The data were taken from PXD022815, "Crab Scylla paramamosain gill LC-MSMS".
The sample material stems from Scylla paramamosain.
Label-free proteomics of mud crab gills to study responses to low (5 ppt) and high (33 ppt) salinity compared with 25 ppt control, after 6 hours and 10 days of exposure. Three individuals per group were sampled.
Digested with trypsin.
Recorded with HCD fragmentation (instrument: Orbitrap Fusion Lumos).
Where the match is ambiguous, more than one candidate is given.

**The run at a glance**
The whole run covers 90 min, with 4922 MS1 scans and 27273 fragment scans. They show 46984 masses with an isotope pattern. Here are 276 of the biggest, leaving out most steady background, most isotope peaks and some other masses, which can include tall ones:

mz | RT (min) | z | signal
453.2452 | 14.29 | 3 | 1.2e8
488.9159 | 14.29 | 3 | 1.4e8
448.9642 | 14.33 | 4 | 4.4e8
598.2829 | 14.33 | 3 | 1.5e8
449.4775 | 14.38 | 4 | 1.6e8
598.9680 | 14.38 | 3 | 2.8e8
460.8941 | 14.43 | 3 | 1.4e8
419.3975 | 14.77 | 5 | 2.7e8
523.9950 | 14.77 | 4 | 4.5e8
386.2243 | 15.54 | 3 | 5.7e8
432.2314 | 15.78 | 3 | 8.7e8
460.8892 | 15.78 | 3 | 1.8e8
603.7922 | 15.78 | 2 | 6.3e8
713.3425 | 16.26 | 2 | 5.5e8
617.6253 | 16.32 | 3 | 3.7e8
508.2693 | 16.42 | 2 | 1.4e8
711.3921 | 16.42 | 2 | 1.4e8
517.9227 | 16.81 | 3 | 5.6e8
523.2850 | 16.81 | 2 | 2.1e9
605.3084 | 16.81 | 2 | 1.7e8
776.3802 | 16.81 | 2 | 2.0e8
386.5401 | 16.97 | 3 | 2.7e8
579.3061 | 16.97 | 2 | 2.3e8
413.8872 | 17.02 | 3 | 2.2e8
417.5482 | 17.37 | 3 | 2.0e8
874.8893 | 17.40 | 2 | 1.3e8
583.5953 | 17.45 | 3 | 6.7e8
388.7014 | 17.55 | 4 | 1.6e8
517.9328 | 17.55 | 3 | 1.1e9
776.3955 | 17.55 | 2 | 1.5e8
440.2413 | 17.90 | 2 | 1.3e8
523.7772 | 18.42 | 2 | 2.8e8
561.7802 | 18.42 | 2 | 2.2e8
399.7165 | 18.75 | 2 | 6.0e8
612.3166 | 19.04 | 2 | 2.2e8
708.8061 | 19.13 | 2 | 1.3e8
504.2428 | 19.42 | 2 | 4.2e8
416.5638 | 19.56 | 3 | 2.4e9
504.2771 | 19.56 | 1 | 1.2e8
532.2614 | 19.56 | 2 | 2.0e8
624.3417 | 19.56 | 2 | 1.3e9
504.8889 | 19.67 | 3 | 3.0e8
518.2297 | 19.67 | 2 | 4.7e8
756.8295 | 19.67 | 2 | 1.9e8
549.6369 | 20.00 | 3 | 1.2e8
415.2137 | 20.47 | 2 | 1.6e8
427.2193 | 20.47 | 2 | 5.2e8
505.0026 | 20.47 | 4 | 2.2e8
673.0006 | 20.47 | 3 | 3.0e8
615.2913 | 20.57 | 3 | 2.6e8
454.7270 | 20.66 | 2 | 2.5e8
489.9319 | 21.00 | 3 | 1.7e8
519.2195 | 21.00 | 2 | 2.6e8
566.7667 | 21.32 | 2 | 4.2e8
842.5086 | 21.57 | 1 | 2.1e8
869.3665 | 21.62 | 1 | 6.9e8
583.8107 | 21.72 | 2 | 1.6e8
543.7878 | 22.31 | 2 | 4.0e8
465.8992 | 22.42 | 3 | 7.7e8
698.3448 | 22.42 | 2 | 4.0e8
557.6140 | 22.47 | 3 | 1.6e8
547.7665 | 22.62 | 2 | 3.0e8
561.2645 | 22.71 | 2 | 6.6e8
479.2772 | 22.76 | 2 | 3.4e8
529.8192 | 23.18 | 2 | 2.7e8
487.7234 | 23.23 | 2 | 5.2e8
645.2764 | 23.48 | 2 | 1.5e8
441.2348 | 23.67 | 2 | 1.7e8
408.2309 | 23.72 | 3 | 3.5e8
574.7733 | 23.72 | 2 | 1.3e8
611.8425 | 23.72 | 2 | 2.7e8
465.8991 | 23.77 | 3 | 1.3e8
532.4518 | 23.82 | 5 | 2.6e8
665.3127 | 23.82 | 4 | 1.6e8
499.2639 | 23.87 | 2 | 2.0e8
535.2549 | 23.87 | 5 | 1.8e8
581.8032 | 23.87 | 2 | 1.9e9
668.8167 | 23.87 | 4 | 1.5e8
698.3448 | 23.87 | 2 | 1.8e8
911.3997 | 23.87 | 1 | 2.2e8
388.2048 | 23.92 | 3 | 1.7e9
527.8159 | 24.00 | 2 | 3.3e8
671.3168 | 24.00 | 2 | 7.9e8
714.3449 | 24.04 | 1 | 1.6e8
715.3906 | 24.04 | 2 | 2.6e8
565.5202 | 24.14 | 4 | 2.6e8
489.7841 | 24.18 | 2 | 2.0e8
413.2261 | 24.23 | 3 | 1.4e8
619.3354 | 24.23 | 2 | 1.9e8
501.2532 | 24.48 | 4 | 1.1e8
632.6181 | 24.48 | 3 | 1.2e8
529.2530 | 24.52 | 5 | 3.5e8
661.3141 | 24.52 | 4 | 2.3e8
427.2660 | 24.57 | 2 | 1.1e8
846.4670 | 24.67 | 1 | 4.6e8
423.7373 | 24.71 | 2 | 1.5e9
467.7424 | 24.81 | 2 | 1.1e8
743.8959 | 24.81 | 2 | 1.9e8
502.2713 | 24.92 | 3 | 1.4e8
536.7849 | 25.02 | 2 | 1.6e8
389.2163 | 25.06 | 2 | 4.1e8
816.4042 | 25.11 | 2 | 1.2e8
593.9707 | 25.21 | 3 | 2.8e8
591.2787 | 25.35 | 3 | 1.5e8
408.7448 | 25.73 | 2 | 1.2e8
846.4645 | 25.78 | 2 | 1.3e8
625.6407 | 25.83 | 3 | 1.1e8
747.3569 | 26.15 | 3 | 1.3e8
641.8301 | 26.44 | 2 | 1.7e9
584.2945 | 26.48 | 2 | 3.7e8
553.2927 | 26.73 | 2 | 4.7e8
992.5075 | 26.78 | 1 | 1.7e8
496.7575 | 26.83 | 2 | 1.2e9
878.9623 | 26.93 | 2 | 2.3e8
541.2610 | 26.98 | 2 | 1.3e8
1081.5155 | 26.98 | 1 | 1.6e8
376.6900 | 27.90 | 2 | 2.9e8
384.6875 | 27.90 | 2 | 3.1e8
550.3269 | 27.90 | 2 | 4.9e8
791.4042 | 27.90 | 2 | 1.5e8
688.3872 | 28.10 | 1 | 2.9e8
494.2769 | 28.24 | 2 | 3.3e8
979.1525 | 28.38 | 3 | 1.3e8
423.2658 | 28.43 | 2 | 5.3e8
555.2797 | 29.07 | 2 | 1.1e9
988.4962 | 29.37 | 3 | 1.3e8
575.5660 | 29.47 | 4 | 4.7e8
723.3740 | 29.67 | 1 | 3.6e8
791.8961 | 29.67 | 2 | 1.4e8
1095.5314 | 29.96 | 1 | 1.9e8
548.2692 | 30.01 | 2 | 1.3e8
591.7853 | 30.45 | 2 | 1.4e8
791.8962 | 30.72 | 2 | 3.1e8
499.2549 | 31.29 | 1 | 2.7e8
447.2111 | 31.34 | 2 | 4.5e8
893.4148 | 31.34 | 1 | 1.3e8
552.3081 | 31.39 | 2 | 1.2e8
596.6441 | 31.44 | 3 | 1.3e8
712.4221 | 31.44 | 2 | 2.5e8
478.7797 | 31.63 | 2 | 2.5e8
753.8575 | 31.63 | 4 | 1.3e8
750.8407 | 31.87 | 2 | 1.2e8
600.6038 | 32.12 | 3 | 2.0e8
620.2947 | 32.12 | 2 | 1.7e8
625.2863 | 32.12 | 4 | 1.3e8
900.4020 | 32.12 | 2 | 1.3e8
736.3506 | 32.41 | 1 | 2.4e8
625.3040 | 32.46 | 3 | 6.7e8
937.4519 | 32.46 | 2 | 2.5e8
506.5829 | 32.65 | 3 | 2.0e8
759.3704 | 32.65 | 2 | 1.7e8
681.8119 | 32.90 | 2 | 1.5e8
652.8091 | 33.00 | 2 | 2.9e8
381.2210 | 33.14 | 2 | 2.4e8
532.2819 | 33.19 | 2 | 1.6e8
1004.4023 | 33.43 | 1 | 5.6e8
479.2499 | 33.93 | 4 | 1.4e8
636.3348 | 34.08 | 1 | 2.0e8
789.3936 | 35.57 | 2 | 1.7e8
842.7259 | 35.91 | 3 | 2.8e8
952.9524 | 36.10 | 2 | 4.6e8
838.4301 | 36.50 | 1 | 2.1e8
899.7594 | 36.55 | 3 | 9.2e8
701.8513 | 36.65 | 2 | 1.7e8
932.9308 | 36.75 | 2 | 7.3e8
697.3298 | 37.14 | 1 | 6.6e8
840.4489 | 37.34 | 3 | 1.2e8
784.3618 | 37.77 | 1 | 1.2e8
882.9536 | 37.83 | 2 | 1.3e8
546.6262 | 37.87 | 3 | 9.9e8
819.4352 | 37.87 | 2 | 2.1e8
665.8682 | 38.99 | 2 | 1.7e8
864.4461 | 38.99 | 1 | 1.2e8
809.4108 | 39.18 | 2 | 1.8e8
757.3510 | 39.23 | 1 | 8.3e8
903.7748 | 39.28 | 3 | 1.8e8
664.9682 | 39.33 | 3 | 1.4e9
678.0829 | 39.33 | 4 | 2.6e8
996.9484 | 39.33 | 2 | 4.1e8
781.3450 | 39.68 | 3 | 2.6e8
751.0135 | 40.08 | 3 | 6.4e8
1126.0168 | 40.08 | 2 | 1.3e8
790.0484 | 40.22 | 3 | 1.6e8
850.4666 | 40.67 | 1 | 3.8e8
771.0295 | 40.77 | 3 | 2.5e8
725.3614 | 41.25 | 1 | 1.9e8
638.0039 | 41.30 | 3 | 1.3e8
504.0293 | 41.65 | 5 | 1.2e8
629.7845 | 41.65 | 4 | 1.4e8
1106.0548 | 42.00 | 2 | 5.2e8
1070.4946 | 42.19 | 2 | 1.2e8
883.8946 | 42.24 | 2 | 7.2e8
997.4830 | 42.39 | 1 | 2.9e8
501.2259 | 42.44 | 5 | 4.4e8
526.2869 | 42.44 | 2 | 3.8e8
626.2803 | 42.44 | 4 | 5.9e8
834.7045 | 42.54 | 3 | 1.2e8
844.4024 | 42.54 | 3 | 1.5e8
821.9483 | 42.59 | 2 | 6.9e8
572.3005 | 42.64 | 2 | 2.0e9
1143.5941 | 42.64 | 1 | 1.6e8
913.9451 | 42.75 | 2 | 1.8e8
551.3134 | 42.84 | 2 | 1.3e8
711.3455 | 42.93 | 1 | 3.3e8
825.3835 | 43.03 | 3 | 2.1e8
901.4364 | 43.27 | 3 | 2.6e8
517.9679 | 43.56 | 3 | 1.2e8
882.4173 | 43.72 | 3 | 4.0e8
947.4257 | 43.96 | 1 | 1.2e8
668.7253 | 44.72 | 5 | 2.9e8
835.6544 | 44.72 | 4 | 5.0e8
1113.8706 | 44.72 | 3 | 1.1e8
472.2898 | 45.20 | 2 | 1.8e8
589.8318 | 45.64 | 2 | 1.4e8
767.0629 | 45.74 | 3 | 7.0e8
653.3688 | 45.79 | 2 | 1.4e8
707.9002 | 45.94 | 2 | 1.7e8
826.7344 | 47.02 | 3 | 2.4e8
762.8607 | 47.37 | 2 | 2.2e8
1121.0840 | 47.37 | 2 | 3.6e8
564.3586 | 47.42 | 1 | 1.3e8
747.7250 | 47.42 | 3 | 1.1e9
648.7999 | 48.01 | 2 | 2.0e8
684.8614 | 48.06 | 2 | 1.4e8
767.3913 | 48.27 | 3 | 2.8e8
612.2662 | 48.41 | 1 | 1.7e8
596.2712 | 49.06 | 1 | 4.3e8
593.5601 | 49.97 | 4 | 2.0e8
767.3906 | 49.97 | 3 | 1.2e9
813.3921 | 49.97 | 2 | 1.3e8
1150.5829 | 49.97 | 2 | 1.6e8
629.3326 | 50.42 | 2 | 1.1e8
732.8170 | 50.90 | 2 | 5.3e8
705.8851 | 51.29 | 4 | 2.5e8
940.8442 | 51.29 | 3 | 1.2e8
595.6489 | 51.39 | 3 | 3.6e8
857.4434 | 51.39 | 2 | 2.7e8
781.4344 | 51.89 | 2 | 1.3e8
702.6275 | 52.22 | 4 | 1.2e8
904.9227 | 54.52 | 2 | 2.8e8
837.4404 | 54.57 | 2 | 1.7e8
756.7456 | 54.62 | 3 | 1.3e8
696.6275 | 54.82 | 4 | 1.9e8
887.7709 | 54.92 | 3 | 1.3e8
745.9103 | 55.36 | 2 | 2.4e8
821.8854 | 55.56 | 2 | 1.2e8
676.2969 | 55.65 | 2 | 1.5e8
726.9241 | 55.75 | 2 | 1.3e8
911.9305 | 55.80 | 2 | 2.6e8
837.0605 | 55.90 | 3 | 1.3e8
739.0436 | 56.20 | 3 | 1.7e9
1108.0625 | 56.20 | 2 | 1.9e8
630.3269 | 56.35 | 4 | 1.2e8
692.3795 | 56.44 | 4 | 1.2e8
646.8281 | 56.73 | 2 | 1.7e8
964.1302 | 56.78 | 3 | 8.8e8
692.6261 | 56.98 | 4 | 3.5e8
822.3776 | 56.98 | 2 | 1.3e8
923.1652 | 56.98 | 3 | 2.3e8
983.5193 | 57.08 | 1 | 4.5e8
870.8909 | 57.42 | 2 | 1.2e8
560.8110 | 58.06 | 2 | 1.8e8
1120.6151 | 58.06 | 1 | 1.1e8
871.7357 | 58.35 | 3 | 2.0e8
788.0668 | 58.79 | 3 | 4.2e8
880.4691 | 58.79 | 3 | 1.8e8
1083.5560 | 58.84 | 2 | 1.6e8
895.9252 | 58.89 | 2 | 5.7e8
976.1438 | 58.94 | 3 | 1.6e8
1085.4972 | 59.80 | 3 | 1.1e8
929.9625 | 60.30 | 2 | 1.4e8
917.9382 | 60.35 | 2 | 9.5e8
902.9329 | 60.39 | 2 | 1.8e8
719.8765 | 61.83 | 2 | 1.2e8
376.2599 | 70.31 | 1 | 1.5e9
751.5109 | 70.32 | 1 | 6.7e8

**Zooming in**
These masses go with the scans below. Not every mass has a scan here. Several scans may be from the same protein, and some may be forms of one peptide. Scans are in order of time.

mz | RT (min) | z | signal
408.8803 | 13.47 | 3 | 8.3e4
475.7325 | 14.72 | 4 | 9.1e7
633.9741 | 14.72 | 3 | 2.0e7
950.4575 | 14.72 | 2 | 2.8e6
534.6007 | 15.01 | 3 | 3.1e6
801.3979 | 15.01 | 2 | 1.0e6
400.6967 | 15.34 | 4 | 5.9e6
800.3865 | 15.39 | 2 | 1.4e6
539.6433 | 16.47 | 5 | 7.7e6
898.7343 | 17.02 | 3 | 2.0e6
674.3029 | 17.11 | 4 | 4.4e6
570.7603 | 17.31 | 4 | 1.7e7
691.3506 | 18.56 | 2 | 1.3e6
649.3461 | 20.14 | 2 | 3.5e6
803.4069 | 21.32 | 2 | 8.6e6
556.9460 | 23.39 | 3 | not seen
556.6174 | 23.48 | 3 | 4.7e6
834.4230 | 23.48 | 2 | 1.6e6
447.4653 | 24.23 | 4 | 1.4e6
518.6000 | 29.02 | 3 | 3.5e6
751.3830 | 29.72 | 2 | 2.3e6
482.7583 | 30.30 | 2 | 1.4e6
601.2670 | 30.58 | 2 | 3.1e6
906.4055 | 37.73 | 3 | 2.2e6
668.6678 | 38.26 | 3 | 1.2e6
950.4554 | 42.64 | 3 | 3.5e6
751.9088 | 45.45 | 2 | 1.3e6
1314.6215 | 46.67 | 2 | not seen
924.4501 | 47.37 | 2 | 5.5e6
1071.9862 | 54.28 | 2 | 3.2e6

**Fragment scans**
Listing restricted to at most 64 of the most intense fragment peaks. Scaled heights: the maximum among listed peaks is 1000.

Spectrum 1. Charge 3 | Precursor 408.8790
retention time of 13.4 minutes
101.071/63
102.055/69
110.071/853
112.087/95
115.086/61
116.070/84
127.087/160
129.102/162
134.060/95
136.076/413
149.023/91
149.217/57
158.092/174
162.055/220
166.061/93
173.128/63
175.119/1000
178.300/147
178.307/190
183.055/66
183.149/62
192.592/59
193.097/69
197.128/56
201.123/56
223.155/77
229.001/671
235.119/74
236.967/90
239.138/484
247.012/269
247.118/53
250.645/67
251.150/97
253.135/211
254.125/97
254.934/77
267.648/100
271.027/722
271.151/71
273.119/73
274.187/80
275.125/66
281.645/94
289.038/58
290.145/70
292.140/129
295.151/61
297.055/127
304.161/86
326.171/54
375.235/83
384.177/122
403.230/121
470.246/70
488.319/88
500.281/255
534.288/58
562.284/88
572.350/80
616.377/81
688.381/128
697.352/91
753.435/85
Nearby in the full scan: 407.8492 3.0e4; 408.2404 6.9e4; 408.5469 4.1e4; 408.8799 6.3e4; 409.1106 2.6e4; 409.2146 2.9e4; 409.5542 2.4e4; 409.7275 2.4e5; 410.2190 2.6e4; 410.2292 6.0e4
What each peak is:
175.119: y1
290.145: y2
403.230: y3
500.281: y4
250.645: y4^2+
271.151: b2
253.135: b4^2+
562.284: b5
281.645: b5^2+
158.092: y1-NH3
273.119: y2-NH3
254.125: b2-NH3
534.288: a5
292.140: int PHG
326.171: int PLD
110.071: immonium H
112.087: immonium R-NH3
136.076: immonium Y
First choice: NRPHGYPLDR [99%]

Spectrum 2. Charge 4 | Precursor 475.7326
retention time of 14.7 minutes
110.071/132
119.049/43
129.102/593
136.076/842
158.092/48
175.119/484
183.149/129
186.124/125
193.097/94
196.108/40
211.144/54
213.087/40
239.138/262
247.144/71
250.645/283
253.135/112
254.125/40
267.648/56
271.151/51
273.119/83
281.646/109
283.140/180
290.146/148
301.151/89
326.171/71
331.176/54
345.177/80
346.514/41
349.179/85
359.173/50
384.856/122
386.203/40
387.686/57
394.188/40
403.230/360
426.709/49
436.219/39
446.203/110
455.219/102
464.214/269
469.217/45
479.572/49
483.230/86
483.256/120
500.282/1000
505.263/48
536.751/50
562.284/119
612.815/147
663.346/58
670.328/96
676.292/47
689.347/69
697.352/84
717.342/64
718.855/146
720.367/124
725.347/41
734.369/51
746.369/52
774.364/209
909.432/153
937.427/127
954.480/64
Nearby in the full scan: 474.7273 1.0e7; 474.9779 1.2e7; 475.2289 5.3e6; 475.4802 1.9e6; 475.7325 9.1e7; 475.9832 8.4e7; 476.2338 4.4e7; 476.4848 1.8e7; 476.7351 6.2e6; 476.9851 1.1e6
Relative to scan 1, the neutral mass is about 675.29 Da heavier. Shared peaks include scan 1's y1, y2, y3, y4 and y4^2+.
What each peak is:
175.119: y1
290.146: y2
403.230: y3
500.282: y4
250.645: y4^2+
663.346: y5
720.367: y6
954.480: y8
612.815: y10^2+
670.328: y11^2+
718.855: y12^2+
479.572: y12^3+
301.151: b3
464.214: b4
676.292: b6
394.188: b10^3+
158.092: y1-NH3
273.119: y2-NH3
386.203: y3-NH3
483.256: y4-NH3
283.140: b3-H2O
446.203: b4-H2O
436.219: a4
183.149: int PL-CO
186.124: int GK
211.144: int PL
213.087: int PD
271.151: int NR
326.171: int PLD
483.230: int PDNR
505.263: int NRPH
717.342: int PDNRPH
110.071: immonium H
136.076: immonium Y
First choice: DGKYPDNRPHGYPLDR [99%]

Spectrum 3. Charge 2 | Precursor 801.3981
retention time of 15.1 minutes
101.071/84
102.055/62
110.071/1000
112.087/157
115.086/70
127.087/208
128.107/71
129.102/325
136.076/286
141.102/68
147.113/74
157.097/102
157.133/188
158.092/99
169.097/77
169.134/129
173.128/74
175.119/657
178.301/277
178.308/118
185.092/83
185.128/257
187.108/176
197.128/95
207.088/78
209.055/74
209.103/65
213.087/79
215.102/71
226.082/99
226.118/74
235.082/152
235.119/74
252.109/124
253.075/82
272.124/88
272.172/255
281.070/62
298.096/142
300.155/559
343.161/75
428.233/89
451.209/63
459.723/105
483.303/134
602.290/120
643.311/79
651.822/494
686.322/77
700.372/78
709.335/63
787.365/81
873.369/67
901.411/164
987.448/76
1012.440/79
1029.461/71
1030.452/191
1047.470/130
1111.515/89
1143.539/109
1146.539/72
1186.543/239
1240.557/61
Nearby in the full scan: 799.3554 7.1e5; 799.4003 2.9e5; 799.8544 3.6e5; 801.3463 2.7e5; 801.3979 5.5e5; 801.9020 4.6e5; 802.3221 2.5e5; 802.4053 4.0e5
What each peak is:
175.119: y1
459.723: y7^2+
1047.470: y8
1146.539: y9
602.290: y10^2+
651.822: y11^2+
709.335: y12^2+
185.128: b2
300.155: b3
158.092: y1-NH3
428.233: y3-NH3
686.322: y5-NH3
787.365: y6-NH3
901.411: y7-NH3
451.209: y7-NH3^2+
1029.461: y8-H2O
1030.452: y8-NH3
1186.543: y10-NH3
643.311: y11-NH3^2+
157.133: a2
272.124: int DVG
343.161: int VEN
102.055: immonium E
112.087: immonium R-NH3
First choice: LADVGVENTEENRR [99%]

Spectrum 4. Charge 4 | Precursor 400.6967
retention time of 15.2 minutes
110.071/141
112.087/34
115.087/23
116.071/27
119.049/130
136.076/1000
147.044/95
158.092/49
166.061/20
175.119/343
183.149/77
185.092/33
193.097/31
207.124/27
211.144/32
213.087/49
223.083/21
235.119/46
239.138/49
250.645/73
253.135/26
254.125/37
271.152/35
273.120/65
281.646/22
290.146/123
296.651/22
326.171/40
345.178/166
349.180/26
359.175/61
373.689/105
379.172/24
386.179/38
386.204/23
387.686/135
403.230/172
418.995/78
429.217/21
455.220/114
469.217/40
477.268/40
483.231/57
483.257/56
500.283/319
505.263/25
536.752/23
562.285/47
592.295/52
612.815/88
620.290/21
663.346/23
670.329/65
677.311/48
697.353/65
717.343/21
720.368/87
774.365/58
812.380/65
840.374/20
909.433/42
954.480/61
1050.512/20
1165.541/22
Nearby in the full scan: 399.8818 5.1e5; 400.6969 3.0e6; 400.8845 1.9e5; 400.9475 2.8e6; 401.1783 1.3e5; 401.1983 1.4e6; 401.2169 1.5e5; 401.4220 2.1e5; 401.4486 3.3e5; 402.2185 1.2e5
Compared with scan 2, this peptide measures about 300.14 Da lighter. Recurring here: scan 2's y3, y4, y4^2+, y5, y6, y8, y10^2+ and y11^2+.
What each peak is:
175.119: y1
290.146: y2
403.230: y3
500.283: y4
250.645: y4^2+
663.346: y5
720.368: y6
429.217: y7^2+
954.480: y8
612.815: y10^2+
670.329: y11^2+
469.217: b8^2+
158.092: y1-NH3
273.120: y2-NH3
386.204: y3-NH3
483.257: y4-NH3
183.149: int PL-CO
185.092: int PD-CO
207.124: int PH-CO
211.144: int PL
213.087: int PD
235.119: int PH
271.152: int NR
326.171: int PLD
386.179: int DNR
483.231: int PDNR
505.263: int NRPH
717.343: int PDNRPH
110.071: immonium H
112.087: immonium R-NH3
136.076: immonium Y
First choice: YPDNRPHGYPLDR [99%]

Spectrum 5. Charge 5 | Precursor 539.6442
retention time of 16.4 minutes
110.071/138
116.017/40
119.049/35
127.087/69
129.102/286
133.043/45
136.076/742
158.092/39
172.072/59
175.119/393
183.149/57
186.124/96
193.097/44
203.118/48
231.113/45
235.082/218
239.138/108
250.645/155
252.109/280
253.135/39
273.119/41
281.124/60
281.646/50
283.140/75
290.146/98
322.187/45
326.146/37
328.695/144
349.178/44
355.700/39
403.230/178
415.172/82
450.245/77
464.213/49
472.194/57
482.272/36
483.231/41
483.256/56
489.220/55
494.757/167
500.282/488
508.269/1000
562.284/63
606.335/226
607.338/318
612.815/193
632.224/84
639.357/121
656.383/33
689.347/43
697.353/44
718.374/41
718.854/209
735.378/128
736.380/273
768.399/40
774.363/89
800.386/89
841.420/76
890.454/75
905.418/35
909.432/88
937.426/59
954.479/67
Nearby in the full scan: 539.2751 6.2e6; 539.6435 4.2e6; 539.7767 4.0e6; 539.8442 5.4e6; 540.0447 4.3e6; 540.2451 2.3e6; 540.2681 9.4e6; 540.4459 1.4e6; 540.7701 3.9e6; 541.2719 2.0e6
Relative to scan 2, this peptide measures about 794.28 Da heavier. Recurring here: that scan's y1, y2, y3, y4, y4^2+, y8, y10^2+ and y12^2+.
What each peak is:
175.119: y1
290.146: y2
403.230: y3
500.282: y4
250.645: y4^2+
954.479: y8
612.815: y10^2+
718.854: y12^2+
800.386: y13^2+
252.109: b2
415.172: b3
472.194: b4
632.224: b5
158.092: y1-NH3
273.119: y2-NH3
482.272: y4-H2O
483.256: y4-NH3
235.082: b2-NH3
186.124: int GK
464.213: int YDGK
483.231: int PDNR
110.071: immonium H
133.043: immonium C(cam)
136.076: immonium Y
First choice: NHYGC(cam)YDGKYPDNRPHGYPLDR [99%]

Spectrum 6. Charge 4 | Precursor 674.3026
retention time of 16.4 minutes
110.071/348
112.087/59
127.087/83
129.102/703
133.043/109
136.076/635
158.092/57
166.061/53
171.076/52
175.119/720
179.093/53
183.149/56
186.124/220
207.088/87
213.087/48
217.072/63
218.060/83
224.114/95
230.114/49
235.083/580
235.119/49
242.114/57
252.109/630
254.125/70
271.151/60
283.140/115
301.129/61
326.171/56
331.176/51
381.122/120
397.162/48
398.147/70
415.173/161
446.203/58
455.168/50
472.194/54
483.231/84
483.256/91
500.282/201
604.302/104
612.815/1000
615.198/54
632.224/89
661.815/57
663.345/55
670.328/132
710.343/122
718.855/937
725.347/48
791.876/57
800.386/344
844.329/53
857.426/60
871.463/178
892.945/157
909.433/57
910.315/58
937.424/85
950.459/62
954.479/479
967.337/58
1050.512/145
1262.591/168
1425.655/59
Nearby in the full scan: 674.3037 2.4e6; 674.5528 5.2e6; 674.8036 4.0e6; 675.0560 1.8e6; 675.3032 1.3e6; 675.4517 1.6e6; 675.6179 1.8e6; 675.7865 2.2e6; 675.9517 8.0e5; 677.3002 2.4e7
Same neutral mass as scan 5, at another charge and at about the same time. Recurring here: scan 5's b4, b5, y1, y4, y8, y10^2+, y12^2+ and y13^2+.
What each peak is:
175.119: y1
500.282: y4
663.345: y5
857.426: y7
954.479: y8
612.815: y10^2+
670.328: y11^2+
718.855: y12^2+
800.386: y13^2+
892.945: y15^2+
950.459: y16^2+
252.109: b2
415.173: b3
472.194: b4
632.224: b5
398.147: b6^2+
910.315: b7
967.337: b8
158.092: y1-NH3
483.256: y4-NH3
604.302: y10-NH3^2+
661.815: y11-NH3^2+
710.343: y12-NH3^2+
791.876: y13-NH3^2+
235.083: b2-NH3
397.162: b3-H2O
455.168: b4-NH3
615.198: b5-NH3
224.114: a2
186.124: int GK
213.087: int PD
218.060: int GC(cam)
235.119: int PH
271.151: int NR
301.129: int HY
326.171: int PLD
381.122: int YGC(cam)
483.231: int PDNR
110.071: immonium H
112.087: immonium R-NH3
133.043: immonium C(cam)
136.076: immonium Y
First choice: NHYGC(cam)YDGKYPDNRPHGYPLDR [99%]

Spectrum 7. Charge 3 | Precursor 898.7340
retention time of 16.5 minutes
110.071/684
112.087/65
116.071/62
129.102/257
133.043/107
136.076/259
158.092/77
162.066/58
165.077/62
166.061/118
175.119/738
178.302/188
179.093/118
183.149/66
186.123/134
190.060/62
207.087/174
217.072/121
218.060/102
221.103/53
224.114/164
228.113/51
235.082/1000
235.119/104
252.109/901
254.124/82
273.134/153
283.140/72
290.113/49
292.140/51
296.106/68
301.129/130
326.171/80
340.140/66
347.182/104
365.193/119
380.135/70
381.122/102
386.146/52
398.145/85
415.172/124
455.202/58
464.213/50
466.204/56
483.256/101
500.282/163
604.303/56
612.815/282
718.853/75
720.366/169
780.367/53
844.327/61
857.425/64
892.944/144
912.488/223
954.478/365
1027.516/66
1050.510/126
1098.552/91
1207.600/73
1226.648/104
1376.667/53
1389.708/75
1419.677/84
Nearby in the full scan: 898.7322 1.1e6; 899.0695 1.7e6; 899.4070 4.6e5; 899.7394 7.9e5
The same neutral mass as scan 6, in a different charge state and at about the same time. The peaks in common include that scan's b6^2+, y1, y4, y7, y8, y10^2+, y12^2+ and y15^2+.
What each peak is:
175.119: y1
500.282: y4
720.366: y6
857.425: y7
954.478: y8
612.815: y10^2+
718.853: y12^2+
892.944: y15^2+
252.109: b2
415.172: b3
398.145: b6^2+
158.092: y1-NH3
483.256: y4-NH3
1207.600: y10-NH3
604.303: y10-NH3^2+
1419.677: y12-NH3
235.082: b2-NH3
224.114: a2
186.123: int GK
218.060: int GC(cam)
235.119: int PH
273.134: int HY-CO
292.140: int PHG
301.129: int HY
326.171: int PLD
381.122: int YGC(cam)
455.202: int PHGY
464.213: int YDGK
110.071: immonium H
112.087: immonium R-NH3
133.043: immonium C(cam)
136.076: immonium Y
First choice: NHYGC(cam)YDGKYPDNRPHGYPLDR [99%]

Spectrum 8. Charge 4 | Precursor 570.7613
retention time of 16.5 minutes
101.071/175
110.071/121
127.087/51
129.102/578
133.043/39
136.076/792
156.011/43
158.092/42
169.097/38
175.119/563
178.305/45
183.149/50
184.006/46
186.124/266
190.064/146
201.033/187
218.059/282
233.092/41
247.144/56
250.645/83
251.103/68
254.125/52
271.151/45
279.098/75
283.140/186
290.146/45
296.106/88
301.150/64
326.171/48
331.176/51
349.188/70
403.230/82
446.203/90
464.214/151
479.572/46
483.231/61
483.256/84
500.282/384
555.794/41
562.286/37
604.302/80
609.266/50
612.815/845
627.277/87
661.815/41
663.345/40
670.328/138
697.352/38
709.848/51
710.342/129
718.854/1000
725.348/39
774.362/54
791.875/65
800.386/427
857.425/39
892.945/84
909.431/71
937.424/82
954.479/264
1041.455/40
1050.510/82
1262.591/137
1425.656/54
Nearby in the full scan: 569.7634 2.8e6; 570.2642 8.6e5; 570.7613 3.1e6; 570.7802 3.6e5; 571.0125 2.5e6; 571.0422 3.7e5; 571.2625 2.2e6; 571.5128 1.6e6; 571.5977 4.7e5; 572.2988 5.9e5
Compared with scan 2, this peptide measures about 380.11 Da heavier. Recurring here: that scan's y4, y4^2+, y5, y8, y10^2+, y11^2+, y12^2+ and y12^3+.
What each peak is:
175.119: y1
290.146: y2
403.230: y3
500.282: y4
250.645: y4^2+
663.345: y5
857.425: y7
954.479: y8
555.794: y9^2+
612.815: y10^2+
670.328: y11^2+
718.854: y12^2+
479.572: y12^3+
800.386: y13^2+
892.945: y15^2+
218.059: b2
158.092: y1-NH3
483.256: y4-NH3
604.302: y10-NH3^2+
661.815: y11-NH3^2+
709.848: y12-H2O^2+
710.342: y12-NH3^2+
791.875: y13-NH3^2+
190.064: a2
186.124: int GK
251.103: int YD-CO
271.151: int NR
279.098: int YD
301.150: int DGK
326.171: int PLD
349.188: int GKY
464.214: int YDGK
483.231: int PDNR
110.071: immonium H
133.043: immonium C(cam)
136.076: immonium Y
First choice: GC(cam)YDGKYPDNRPHGYPLDR [99%]

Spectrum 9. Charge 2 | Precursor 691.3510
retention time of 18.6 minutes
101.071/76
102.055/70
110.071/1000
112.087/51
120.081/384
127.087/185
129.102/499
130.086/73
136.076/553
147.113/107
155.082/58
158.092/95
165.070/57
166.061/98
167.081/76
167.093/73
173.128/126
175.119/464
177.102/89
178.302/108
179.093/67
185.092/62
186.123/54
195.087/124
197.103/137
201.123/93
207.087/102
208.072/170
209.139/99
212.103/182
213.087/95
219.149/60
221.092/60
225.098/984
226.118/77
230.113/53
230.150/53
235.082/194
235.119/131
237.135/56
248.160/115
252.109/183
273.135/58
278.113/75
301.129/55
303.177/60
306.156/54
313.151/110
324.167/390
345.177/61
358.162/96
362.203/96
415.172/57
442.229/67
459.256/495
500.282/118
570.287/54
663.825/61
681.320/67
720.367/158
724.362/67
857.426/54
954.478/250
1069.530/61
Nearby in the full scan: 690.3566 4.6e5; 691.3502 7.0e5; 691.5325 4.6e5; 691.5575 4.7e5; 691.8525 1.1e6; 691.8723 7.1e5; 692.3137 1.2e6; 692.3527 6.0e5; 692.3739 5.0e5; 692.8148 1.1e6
What each peak is:
147.113: y1
248.160: y2
362.203: y3
459.256: y4
225.098: b2
324.167: b3
681.320: b6
129.102: y1-H2O
130.086: y1-NH3
230.150: y2-H2O
345.177: y3-NH3
442.229: y4-NH3
570.287: y5-H2O
207.087: b2-H2O
306.156: b3-H2O
197.103: a2
313.151: int PNT
358.162: int IED
102.055: immonium E
110.071: immonium H
First choice: SHVIEDLEPNTK [99%]

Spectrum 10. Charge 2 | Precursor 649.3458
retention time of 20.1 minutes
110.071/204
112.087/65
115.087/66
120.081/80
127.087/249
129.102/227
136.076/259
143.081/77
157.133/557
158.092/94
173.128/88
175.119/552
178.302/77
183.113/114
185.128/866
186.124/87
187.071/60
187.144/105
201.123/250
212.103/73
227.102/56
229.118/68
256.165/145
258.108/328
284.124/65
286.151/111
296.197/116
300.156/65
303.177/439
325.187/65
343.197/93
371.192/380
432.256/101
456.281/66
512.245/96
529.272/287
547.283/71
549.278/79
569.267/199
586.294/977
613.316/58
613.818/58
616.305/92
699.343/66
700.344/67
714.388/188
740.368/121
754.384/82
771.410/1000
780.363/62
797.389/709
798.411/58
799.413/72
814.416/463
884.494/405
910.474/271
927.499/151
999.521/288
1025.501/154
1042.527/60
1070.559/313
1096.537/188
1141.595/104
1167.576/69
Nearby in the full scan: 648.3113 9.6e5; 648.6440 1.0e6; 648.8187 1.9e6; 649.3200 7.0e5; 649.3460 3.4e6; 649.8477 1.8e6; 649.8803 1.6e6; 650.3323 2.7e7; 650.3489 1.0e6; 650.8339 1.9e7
What each peak is:
175.119: y1
303.177: y2
529.272: y4
586.294: y5
814.416: y7
927.499: y8
1042.527: y9
185.128: b2
256.165: b3
371.192: b4
158.092: y1-NH3
286.151: y2-NH3
512.245: y4-NH3
569.267: y5-NH3
740.368: y6-NH3
797.389: y7-NH3
910.474: y8-NH3
1025.501: y9-NH3
1096.537: y10-NH3
1167.576: y11-NH3
157.133: a2
343.197: a4
115.087: int AA-CO
143.081: int AA
187.071: int AD
201.123: int DI-CO
227.102: int PE
229.118: int DI
258.108: int EQ
284.124: int GPE
300.156: int ADI
112.087: immonium R-NH3
First choice: LAADIGK(carb)GPEQR [70%]

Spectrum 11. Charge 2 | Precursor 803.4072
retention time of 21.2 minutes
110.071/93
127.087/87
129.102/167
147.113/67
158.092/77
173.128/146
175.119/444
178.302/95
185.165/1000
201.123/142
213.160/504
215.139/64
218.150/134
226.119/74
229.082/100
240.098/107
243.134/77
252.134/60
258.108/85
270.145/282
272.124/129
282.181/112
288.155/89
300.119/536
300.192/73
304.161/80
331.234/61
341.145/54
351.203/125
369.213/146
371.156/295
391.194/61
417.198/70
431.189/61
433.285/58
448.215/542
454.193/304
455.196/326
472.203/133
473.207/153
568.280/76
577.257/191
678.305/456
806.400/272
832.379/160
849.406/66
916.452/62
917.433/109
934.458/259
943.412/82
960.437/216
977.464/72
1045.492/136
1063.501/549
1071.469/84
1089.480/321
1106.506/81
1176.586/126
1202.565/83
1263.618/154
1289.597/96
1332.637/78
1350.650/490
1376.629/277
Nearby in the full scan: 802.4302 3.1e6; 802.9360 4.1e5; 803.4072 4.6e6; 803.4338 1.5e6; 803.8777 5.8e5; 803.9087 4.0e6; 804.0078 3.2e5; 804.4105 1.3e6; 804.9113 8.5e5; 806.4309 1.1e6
What each peak is:
175.119: y1
304.161: y2
391.194: y3
448.215: y4
577.257: y5
678.305: y6
806.400: y7
934.458: y8
1063.501: y9
1176.586: y10
1263.618: y11
1350.650: y12
158.092: y1-NH3
431.189: y4-NH3
916.452: y8-H2O
917.433: y8-NH3
1045.492: y9-H2O
1332.637: y12-H2O
270.145: int ISS-H2O
288.155: int ISS
417.198: int SSIE
First choice: (carb)-VISSIEQKTEGSER [45%]; VISSIEQK(carb)TEGSER [15%]
These differ only in where the modification sits.

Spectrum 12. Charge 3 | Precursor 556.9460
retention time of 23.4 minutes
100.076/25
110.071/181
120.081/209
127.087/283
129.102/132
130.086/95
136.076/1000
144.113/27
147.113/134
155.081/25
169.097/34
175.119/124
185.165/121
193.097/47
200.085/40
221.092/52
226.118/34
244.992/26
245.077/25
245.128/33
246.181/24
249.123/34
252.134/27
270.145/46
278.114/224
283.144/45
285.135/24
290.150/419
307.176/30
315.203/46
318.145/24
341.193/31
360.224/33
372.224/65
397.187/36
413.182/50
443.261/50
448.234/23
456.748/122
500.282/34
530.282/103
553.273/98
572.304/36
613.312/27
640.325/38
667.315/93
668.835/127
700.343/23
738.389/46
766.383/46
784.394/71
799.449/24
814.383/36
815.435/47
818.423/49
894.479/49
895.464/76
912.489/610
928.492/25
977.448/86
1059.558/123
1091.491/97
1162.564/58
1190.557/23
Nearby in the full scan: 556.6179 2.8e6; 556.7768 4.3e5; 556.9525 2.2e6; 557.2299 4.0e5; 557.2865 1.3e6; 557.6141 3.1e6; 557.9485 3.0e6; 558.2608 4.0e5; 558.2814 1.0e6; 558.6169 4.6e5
What each peak is:
147.113: y1
315.203: y3
372.224: y4
443.261: y5
129.102: y1-H2O
130.086: y1-NH3
185.165: a2
110.071: immonium H
120.081: immonium F
First choice: VIDEFHEAN(deam)AVAGPAK [65%]

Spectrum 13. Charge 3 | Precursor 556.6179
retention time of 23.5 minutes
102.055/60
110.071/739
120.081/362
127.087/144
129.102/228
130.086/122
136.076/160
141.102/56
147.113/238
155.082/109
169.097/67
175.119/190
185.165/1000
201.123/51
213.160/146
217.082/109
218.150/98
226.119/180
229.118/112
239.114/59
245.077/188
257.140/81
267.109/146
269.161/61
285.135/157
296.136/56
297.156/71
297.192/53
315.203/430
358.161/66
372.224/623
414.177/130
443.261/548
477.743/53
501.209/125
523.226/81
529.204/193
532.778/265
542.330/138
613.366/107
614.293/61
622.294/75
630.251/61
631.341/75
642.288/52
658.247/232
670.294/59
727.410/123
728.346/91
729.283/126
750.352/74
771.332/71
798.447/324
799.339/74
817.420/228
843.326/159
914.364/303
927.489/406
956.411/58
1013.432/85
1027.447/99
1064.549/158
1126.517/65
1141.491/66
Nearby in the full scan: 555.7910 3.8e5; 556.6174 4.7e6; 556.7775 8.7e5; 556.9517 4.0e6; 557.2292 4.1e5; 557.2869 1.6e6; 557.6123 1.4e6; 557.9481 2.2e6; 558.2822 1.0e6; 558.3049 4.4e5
What each peak is:
147.113: y1
218.150: y2
315.203: y3
372.224: y4
443.261: y5
542.330: y6
613.366: y7
727.410: y8
798.447: y9
927.489: y10
1064.549: y11
532.778: y11^2+
728.346: y14^2+
213.160: b2
1126.517: b10
129.102: y1-H2O
130.086: y1-NH3
201.123: y2-NH3
297.192: y3-H2O
185.165: a2
127.087: int GP-CO
141.102: int PA-CO
155.082: int GP
169.097: int PA
217.082: int DE-CO
226.119: int AGP
229.118: int ID
239.114: int HE-CO
245.077: int DE
257.140: int FH-CO
267.109: int HE
285.135: int FH
297.156: int AGPA
358.161: int IDE
414.177: int EFH
529.204: int DEFH
102.055: immonium E
110.071: immonium H
120.081: immonium F
First choice: VIDEFHEANAVAGPAK [99%]

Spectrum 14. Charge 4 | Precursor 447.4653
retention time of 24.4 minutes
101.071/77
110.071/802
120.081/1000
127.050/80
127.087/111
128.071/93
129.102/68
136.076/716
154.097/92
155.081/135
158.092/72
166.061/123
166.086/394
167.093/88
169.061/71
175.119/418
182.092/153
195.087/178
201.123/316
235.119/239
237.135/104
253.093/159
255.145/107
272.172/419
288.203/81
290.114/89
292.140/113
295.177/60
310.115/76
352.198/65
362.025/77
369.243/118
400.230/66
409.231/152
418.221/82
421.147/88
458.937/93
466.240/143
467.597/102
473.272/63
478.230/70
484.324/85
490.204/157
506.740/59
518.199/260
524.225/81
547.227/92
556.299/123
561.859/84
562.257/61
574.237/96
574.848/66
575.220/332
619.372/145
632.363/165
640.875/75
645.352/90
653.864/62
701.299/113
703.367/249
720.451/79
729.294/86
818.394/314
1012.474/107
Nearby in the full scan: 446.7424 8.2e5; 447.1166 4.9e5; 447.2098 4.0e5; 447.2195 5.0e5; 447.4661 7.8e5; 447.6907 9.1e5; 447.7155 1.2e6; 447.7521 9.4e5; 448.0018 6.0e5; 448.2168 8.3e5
What each peak is:
175.119: y1
272.172: y2
409.231: y3
556.299: y4
703.367: y5
818.394: y6
478.230: y7^2+
1012.474: y8
506.740: y8^2+
158.092: y1-NH3
255.145: y2-NH3
562.257: y9-NH3^2+
182.092: b2-H2O
295.177: b3-H2O
352.198: b4-H2O
466.240: b5-H2O
101.071: a1
167.093: int GH-CO
195.087: int GH
235.119: int HP
253.093: int HD
310.115: int GHD
547.227: int HDFF
110.071: immonium H
120.081: immonium F
136.076: immonium Y
First choice: QALGNYQGHDFFHPR [99%]

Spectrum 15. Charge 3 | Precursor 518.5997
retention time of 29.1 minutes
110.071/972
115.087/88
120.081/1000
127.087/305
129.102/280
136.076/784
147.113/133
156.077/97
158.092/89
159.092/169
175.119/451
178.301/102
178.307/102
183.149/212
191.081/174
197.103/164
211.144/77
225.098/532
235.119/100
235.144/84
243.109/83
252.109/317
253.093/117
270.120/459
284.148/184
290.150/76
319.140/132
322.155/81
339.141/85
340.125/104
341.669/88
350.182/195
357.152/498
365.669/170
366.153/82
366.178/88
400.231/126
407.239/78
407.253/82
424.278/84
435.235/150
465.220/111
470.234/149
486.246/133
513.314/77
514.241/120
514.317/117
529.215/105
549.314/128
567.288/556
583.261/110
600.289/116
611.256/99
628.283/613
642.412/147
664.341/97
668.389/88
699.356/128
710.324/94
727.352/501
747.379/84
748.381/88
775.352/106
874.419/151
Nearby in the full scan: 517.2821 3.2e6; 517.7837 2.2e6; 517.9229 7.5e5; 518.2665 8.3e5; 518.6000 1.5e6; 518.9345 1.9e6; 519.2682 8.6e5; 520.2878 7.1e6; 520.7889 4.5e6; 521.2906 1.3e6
What each peak is:
270.120: y2
357.152: y3
470.234: y4
567.288: y5
284.148: y5^2+
514.241: b4
628.283: b5
727.352: b6
874.419: b7
252.109: y2-H2O
253.093: y2-NH3
339.141: y3-H2O
340.125: y3-NH3
611.256: b5-NH3
710.324: b6-NH3
235.144: a2
486.246: a4
600.289: a5
699.356: a6
183.149: int IP-CO
197.103: int SH-CO
211.144: int IP
225.098: int SH
366.153: int NHN
435.235: int PISH
465.220: int NHNV
529.215: int YNHN
110.071: immonium H
120.081: immonium F
136.076: immonium Y
First choice: VYNHNVFIPISHN [99%]

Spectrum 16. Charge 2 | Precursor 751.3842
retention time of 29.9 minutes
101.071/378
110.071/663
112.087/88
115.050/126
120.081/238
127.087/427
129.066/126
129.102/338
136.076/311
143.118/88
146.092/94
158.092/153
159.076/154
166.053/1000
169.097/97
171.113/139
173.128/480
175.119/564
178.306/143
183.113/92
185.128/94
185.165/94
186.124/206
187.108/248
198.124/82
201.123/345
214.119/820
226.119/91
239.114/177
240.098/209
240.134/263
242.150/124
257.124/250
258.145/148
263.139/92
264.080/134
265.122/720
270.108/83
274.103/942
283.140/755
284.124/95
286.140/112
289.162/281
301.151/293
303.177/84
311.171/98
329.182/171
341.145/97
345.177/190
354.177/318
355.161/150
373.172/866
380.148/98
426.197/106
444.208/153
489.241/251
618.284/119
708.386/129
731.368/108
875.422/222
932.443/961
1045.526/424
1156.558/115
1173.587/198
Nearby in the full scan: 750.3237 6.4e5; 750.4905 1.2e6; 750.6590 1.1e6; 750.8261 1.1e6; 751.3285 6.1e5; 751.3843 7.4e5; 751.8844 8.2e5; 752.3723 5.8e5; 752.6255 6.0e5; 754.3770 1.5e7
What each peak is:
175.119: y1
289.162: y3
489.241: y5
618.284: y6
731.368: y7
875.422: y9
932.443: y10
1045.526: y11
1173.587: y12
201.123: b2
329.182: b3
158.092: y1-NH3
1156.558: y12-NH3
183.113: b2-H2O
311.171: b3-H2O
173.128: a2
240.134: int GSL-H2O
258.145: int GSL
101.071: immonium Q
112.087: immonium R-NH3
First choice: SLQQLGGSLEAEGGR [99%]

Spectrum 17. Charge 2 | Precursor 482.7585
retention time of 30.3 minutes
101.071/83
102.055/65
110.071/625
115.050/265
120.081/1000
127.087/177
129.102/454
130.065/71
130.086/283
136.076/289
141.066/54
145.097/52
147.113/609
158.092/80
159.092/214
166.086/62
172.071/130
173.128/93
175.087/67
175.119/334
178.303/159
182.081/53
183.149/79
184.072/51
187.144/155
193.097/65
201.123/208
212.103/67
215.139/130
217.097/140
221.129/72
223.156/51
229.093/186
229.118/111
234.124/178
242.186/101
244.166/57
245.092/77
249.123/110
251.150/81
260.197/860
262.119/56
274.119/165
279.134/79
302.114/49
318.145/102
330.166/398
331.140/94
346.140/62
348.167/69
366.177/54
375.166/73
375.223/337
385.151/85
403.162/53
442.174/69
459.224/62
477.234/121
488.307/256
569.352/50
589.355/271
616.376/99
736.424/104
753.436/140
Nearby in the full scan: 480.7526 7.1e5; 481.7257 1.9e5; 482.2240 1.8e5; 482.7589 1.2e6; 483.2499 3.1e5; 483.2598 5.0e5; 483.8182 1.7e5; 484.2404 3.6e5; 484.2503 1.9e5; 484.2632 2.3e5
What each peak is:
147.113: y1
260.197: y2
375.223: y3
488.307: y4
589.355: y5
736.424: y6
115.050: b2
229.093: b3
129.102: y1-H2O
130.086: y1-NH3
242.186: y2-H2O
330.166: int TID
477.234: int FTID
120.081: immonium F
First choice: GGNFTIDIK [99%]

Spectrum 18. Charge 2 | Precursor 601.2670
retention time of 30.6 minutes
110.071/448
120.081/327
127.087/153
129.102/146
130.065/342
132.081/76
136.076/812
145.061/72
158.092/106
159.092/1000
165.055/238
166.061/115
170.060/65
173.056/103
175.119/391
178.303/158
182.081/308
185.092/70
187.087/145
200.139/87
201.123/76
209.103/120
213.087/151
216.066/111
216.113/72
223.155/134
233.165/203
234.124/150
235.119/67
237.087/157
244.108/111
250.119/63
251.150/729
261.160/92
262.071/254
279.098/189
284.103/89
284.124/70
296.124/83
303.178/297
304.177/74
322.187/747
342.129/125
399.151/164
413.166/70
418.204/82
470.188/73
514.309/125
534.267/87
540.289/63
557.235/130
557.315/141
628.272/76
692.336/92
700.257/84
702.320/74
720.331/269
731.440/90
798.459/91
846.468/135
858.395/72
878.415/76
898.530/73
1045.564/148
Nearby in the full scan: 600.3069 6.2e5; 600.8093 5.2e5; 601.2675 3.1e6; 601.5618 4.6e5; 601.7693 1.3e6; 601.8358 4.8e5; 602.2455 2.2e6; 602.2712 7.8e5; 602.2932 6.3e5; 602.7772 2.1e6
What each peak is:
182.081: y1
296.124: y2
251.150: b2
322.187: b3
534.267: b5
720.331: b7
279.098: y2-NH3
304.177: b3-H2O
702.320: b7-H2O
223.155: a2
692.336: a7
185.092: int PD-CO
209.103: int HA
213.087: int PD
216.113: int GW-CO
244.108: int GW
284.124: int APD
342.129: int PDE
399.151: int PDEG
413.166: int APDE
110.071: immonium H
136.076: immonium Y
159.092: immonium W
First choice: LHAPDEGWNY [99%]

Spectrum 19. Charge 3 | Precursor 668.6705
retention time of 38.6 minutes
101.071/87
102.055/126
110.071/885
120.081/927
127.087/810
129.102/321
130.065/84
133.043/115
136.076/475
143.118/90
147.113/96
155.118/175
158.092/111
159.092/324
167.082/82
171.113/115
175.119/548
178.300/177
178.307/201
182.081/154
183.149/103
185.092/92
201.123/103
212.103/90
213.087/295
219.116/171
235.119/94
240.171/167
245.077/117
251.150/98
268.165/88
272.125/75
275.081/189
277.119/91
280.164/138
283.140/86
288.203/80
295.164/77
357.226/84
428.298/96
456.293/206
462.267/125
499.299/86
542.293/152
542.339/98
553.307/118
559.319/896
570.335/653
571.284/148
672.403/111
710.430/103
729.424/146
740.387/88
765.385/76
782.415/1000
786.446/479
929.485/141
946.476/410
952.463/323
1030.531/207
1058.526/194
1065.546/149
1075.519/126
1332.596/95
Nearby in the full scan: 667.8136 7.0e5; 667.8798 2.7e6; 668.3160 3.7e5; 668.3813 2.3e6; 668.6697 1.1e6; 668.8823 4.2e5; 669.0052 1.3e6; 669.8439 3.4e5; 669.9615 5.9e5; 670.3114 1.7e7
What each peak is:
175.119: y1
288.203: y2
462.267: y4
559.319: y5
280.164: y5^2+
672.403: y6
729.424: y7
786.446: y8
946.476: y9
1075.519: y10
357.226: b3
456.293: b4
570.335: b5
782.415: b7
929.485: b8
1058.526: b9
1332.596: b12
158.092: y1-NH3
542.293: y5-NH3
553.307: b5-NH3
765.385: b7-NH3
428.298: a4
542.339: a5
1030.531: a9
143.118: int GL-CO
167.082: int PS-H2O
171.113: int GL
185.092: int PS
201.123: int SI
212.103: int NP
213.087: int PD
268.165: int GLP
272.125: int PSS
275.081: int C(cam)GG
277.119: int FE
102.055: immonium E
120.081: immonium F
133.043: immonium C(cam)
First choice: RSIVNPDFEC(cam)GGLPSSLR [99%]

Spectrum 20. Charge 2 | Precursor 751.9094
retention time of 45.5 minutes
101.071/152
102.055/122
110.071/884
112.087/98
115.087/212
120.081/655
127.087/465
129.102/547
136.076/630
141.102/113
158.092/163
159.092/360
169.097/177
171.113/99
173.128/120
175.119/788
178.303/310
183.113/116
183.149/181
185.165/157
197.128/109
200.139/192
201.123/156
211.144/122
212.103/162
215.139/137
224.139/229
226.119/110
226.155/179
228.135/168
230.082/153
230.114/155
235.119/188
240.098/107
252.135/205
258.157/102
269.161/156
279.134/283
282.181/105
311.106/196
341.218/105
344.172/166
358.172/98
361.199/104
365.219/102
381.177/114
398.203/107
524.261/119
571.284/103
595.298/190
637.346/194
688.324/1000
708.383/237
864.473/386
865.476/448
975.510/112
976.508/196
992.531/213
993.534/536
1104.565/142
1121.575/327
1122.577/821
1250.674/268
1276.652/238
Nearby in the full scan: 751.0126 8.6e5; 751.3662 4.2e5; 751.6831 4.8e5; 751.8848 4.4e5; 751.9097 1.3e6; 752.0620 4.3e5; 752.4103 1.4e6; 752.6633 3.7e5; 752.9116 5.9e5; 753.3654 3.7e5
What each peak is:
175.119: y1
361.199: y2
524.261: y3
595.298: y4
708.383: y5
864.473: y7
992.531: y8
1121.575: y9
211.144: b2
158.092: y1-NH3
344.172: y2-NH3
975.510: y8-NH3
365.219: b3-NH3
183.149: a2
341.218: int GVLA
398.203: int PK(carb)E
101.071: immonium Q
102.055: immonium E
112.087: immonium R-NH3
136.076: immonium Y
159.092: immonium W
First choice: IPK(carb)EQGVLAYWR [90%]

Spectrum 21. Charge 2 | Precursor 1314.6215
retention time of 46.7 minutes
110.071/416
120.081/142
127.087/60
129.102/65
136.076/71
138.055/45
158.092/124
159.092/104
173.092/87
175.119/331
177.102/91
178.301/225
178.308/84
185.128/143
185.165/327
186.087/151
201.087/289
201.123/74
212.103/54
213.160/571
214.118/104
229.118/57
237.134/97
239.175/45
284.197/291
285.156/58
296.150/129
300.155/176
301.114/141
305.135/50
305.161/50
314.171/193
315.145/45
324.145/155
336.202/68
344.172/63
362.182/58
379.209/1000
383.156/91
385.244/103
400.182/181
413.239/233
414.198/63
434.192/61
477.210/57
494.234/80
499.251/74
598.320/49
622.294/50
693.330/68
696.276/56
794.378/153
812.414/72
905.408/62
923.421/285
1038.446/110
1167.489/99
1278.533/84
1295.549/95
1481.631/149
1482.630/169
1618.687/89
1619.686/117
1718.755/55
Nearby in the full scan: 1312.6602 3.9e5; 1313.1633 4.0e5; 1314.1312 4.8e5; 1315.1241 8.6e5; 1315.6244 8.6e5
What each peak is:
175.119: y1
379.209: y3
494.234: y4
622.294: y5
693.330: y6
794.378: y7
923.421: y8
1038.446: y9
1167.489: y10
1295.549: y11
1481.631: y12
1618.687: y13
213.160: b2
284.197: b3
413.239: b4
812.414: b8
158.092: y1-NH3
305.161: y2-NH3
362.182: y3-NH3
477.210: y4-NH3
905.408: y8-H2O
1278.533: y11-NH3
185.165: a2
385.244: a4
173.092: int TA
185.128: int LA
186.087: int NA
201.087: int AE
201.123: int EV-CO
214.118: int VN
229.118: int EV
237.134: int VH
285.156: int VNA
296.150: int HW-CO
300.155: int AEV
301.114: int NAD
314.171: int LAE
315.145: int WQ
324.145: int HW
336.202: int VVH
400.182: int VNAD
414.198: int AEVN
110.071: immonium H
120.081: immonium F
159.092: immonium W
1482.630: y12 M+1
1619.686: y13 M+1
First choice: VLAEVNADVVHWQEDETAQDGFR [99%]

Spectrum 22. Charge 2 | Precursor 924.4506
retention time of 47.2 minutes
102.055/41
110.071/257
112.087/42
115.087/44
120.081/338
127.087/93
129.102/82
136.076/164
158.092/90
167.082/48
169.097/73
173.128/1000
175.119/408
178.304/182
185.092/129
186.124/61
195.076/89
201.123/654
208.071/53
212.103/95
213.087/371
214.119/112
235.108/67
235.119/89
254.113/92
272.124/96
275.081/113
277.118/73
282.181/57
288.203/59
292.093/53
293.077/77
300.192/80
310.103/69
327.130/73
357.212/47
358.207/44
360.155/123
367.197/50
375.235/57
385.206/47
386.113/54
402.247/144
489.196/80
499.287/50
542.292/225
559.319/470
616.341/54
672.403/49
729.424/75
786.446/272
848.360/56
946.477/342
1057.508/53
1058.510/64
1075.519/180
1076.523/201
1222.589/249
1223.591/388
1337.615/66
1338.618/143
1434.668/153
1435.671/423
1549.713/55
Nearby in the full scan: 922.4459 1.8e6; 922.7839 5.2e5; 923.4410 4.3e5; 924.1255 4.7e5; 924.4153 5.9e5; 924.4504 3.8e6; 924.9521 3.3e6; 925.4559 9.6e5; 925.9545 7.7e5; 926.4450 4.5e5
Against scan 19, the neutral mass is about 156.10 Da lighter. Shared peaks include scan 19's y1, y2, y5, y6, y7, y8, y9 and y10. Shifted by that mass: scan 19's b3 to 201.123 (b2 here), b4 to 300.192 (b3 here).
What each peak is:
175.119: y1
288.203: y2
375.235: y3
559.319: y5
672.403: y6
729.424: y7
786.446: y8
946.477: y9
1075.519: y10
1222.589: y11
1337.615: y12
1434.668: y13
201.123: b2
300.192: b3
158.092: y1-NH3
358.207: y3-NH3
542.292: y5-NH3
1057.508: y10-H2O
282.181: b3-H2O
173.128: a2
167.082: int PS-H2O
185.092: int PS
186.124: int VN-CO
212.103: int NP
213.087: int PD
214.119: int VN
254.113: int PSS-H2O
272.124: int PSS
275.081: int C(cam)GG
277.118: int FE
327.130: int NPD
360.155: int PDF
385.206: int LPSS
489.196: int PDFE
102.055: immonium E
112.087: immonium R-NH3
120.081: immonium F
1058.510: y10-H2O M+1
1076.523: y10 M+1
First choice: SIVNPDFEC(cam)GGLPSSLR [99%]

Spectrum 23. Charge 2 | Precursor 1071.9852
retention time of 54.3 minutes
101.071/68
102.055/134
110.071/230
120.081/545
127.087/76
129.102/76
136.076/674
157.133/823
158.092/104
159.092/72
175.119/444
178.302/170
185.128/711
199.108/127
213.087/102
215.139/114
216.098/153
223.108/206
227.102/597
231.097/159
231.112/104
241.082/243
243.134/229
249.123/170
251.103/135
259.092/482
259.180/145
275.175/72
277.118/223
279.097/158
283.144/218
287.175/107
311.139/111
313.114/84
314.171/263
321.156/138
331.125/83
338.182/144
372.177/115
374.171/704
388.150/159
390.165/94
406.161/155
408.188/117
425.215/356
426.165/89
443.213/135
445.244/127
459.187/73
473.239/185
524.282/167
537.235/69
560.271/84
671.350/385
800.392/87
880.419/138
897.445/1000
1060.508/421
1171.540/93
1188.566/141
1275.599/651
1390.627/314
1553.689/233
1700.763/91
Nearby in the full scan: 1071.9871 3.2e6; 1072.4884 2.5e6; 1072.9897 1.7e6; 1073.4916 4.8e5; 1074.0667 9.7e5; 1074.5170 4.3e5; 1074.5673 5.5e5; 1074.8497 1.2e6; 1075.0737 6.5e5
What each peak is:
175.119: y1
338.182: y2
425.215: y3
524.282: y4
671.350: y5
800.392: y6
897.445: y7
1060.508: y8
1188.566: y9
1275.599: y10
1390.627: y11
1553.689: y12
1700.763: y13
185.128: b2
314.171: b3
443.213: b4
158.092: y1-NH3
321.156: y2-NH3
408.188: y3-NH3
880.419: y7-NH3
1171.540: y9-NH3
157.133: a2
199.108: int PE-CO
215.139: int LE-CO
216.098: int SQ
223.108: int SY-CO
227.102: int PE
231.097: int EE-CO
241.082: int EE-H2O
243.134: int LE
249.123: int EF-CO
251.103: int SY
259.092: int EE
277.118: int EF
279.097: int YD
283.144: int FY-CO
311.139: int FY
313.114: int DSQ-H2O
331.125: int DSQ
372.177: int LEE
374.171: int PEF
388.150: int EEF-H2O
390.165: int YPE
406.161: int EEF
426.165: int FYD
473.239: int PEFV
537.235: int YPEF
560.271: int PEFVS
101.071: immonium Q
102.055: immonium E
120.081: immonium F
136.076: immonium Y
First choice: ALEEFYDSQYPEFVSYR [99%]

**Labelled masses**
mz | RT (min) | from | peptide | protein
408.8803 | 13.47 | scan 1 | NRPHGYPLDR | Tyrosinase copper-binding domain-containing protein (A0AAW0T582)
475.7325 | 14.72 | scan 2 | DGKYPDNRPHGYPLDR | Tyrosinase copper-binding domain-containing protein (A0AAW0T582)
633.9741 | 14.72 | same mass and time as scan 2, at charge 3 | DGKYPDNRPHGYPLDR | Tyrosinase copper-binding domain-containing protein (A0AAW0T582)
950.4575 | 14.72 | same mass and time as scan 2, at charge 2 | DGKYPDNRPHGYPLDR | Tyrosinase copper-binding domain-containing protein (A0AAW0T582)
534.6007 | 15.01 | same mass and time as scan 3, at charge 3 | LADVGVENTEENRR | Fructose-bisphosphate aldolase (A0AAW0UZ95)
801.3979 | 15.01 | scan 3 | LADVGVENTEENRR | Fructose-bisphosphate aldolase (A0AAW0UZ95)
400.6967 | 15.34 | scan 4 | YPDNRPHGYPLDR | Tyrosinase copper-binding domain-containing protein (A0AAW0T582)
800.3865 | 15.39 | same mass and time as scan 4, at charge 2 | YPDNRPHGYPLDR | Tyrosinase copper-binding domain-containing protein (A0AAW0T582)
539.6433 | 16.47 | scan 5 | NHYGC(cam)YDGKYPDNRPHGYPLDR | Tyrosinase copper-binding domain-containing protein (A0AAW0T582)
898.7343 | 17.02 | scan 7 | NHYGC(cam)YDGKYPDNRPHGYPLDR | Tyrosinase copper-binding domain-containing protein (A0AAW0T582)
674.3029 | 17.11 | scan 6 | NHYGC(cam)YDGKYPDNRPHGYPLDR | Tyrosinase copper-binding domain-containing protein (A0AAW0T582)
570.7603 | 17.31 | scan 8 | GC(cam)YDGKYPDNRPHGYPLDR | Tyrosinase copper-binding domain-containing protein (A0AAW0T582)
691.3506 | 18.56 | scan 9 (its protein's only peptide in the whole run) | SHVIEDLEPNTK | Uncharacterized protein (A0AAW0TD18) (rests on one peptide)
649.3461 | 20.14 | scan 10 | LAADIGK(carb)GPEQR (uncertain) | ANT2, if the peptide is right
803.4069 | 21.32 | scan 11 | (carb)-VISSIEQKTEGSER (only a guess) | 14-3-3 protein zeta (H9C3G6), if the peptide is right
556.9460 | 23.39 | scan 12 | VIDEFHEAN(deam)AVAGPAK (uncertain) | SpTGase, if the peptide is right
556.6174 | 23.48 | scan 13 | VIDEFHEANAVAGPAK | SpTGase
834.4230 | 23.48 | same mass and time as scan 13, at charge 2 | VIDEFHEANAVAGPAK | SpTGase
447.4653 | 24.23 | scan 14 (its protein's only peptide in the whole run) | QALGNYQGHDFFHPR | 6-phosphofructo-2-kinase domain-containing protein (A0AAW0U850) (rests on one peptide)
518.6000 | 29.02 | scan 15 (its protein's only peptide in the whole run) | VYNHNVFIPISHN | Cryptocyanin (A0AAW0UGX5) (rests on one peptide)
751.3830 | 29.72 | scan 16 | SLQQLGGSLEAEGGR | Uncharacterized protein (A0AAW0TNY9)
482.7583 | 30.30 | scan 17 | GGNFTIDIK | SpTGase
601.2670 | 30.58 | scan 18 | LHAPDEGWNY | TAR DNA-binding protein 43 (A0AAW0UEX8)
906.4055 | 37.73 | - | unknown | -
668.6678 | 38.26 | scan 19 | RSIVNPDFEC(cam)GGLPSSLR | ShKT domain-containing protein (A0AAW0V403)
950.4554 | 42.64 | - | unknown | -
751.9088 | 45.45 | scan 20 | IPK(carb)EQGVLAYWR | ANT2
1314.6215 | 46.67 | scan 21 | VLAEVNADVVHWQEDETAQDGFR | SpTGase
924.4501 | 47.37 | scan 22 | SIVNPDFEC(cam)GGLPSSLR | ShKT domain-containing protein (A0AAW0V403)
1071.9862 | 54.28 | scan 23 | ALEEFYDSQYPEFVSYR | H(+)-transporting two-sector ATPase (A0AAW0TBR7)

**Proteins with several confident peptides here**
- Scans 1, 2, 4, 5, 6, 7 and 8: 5 peptides of Tyrosinase copper-binding domain-containing protein (O3P69_015363, A0AAW0T582). These scans cover residues 628-649 of its 676 residues.
- Scans 13, 17 and 21: 3 peptides of protein-glutamine gamma-glutamyltransferase (SpTGase, A0A0U5L834). These scans cover residues 39-54, 89-97 and 459-481 of its 767 residues. Scan 12 may belong here too.
- Scans 19 and 22: 2 peptides of ShKT domain-containing protein (O3P69_007357, A0AAW0V403). These scans cover residues 249-266 of its 526 residues.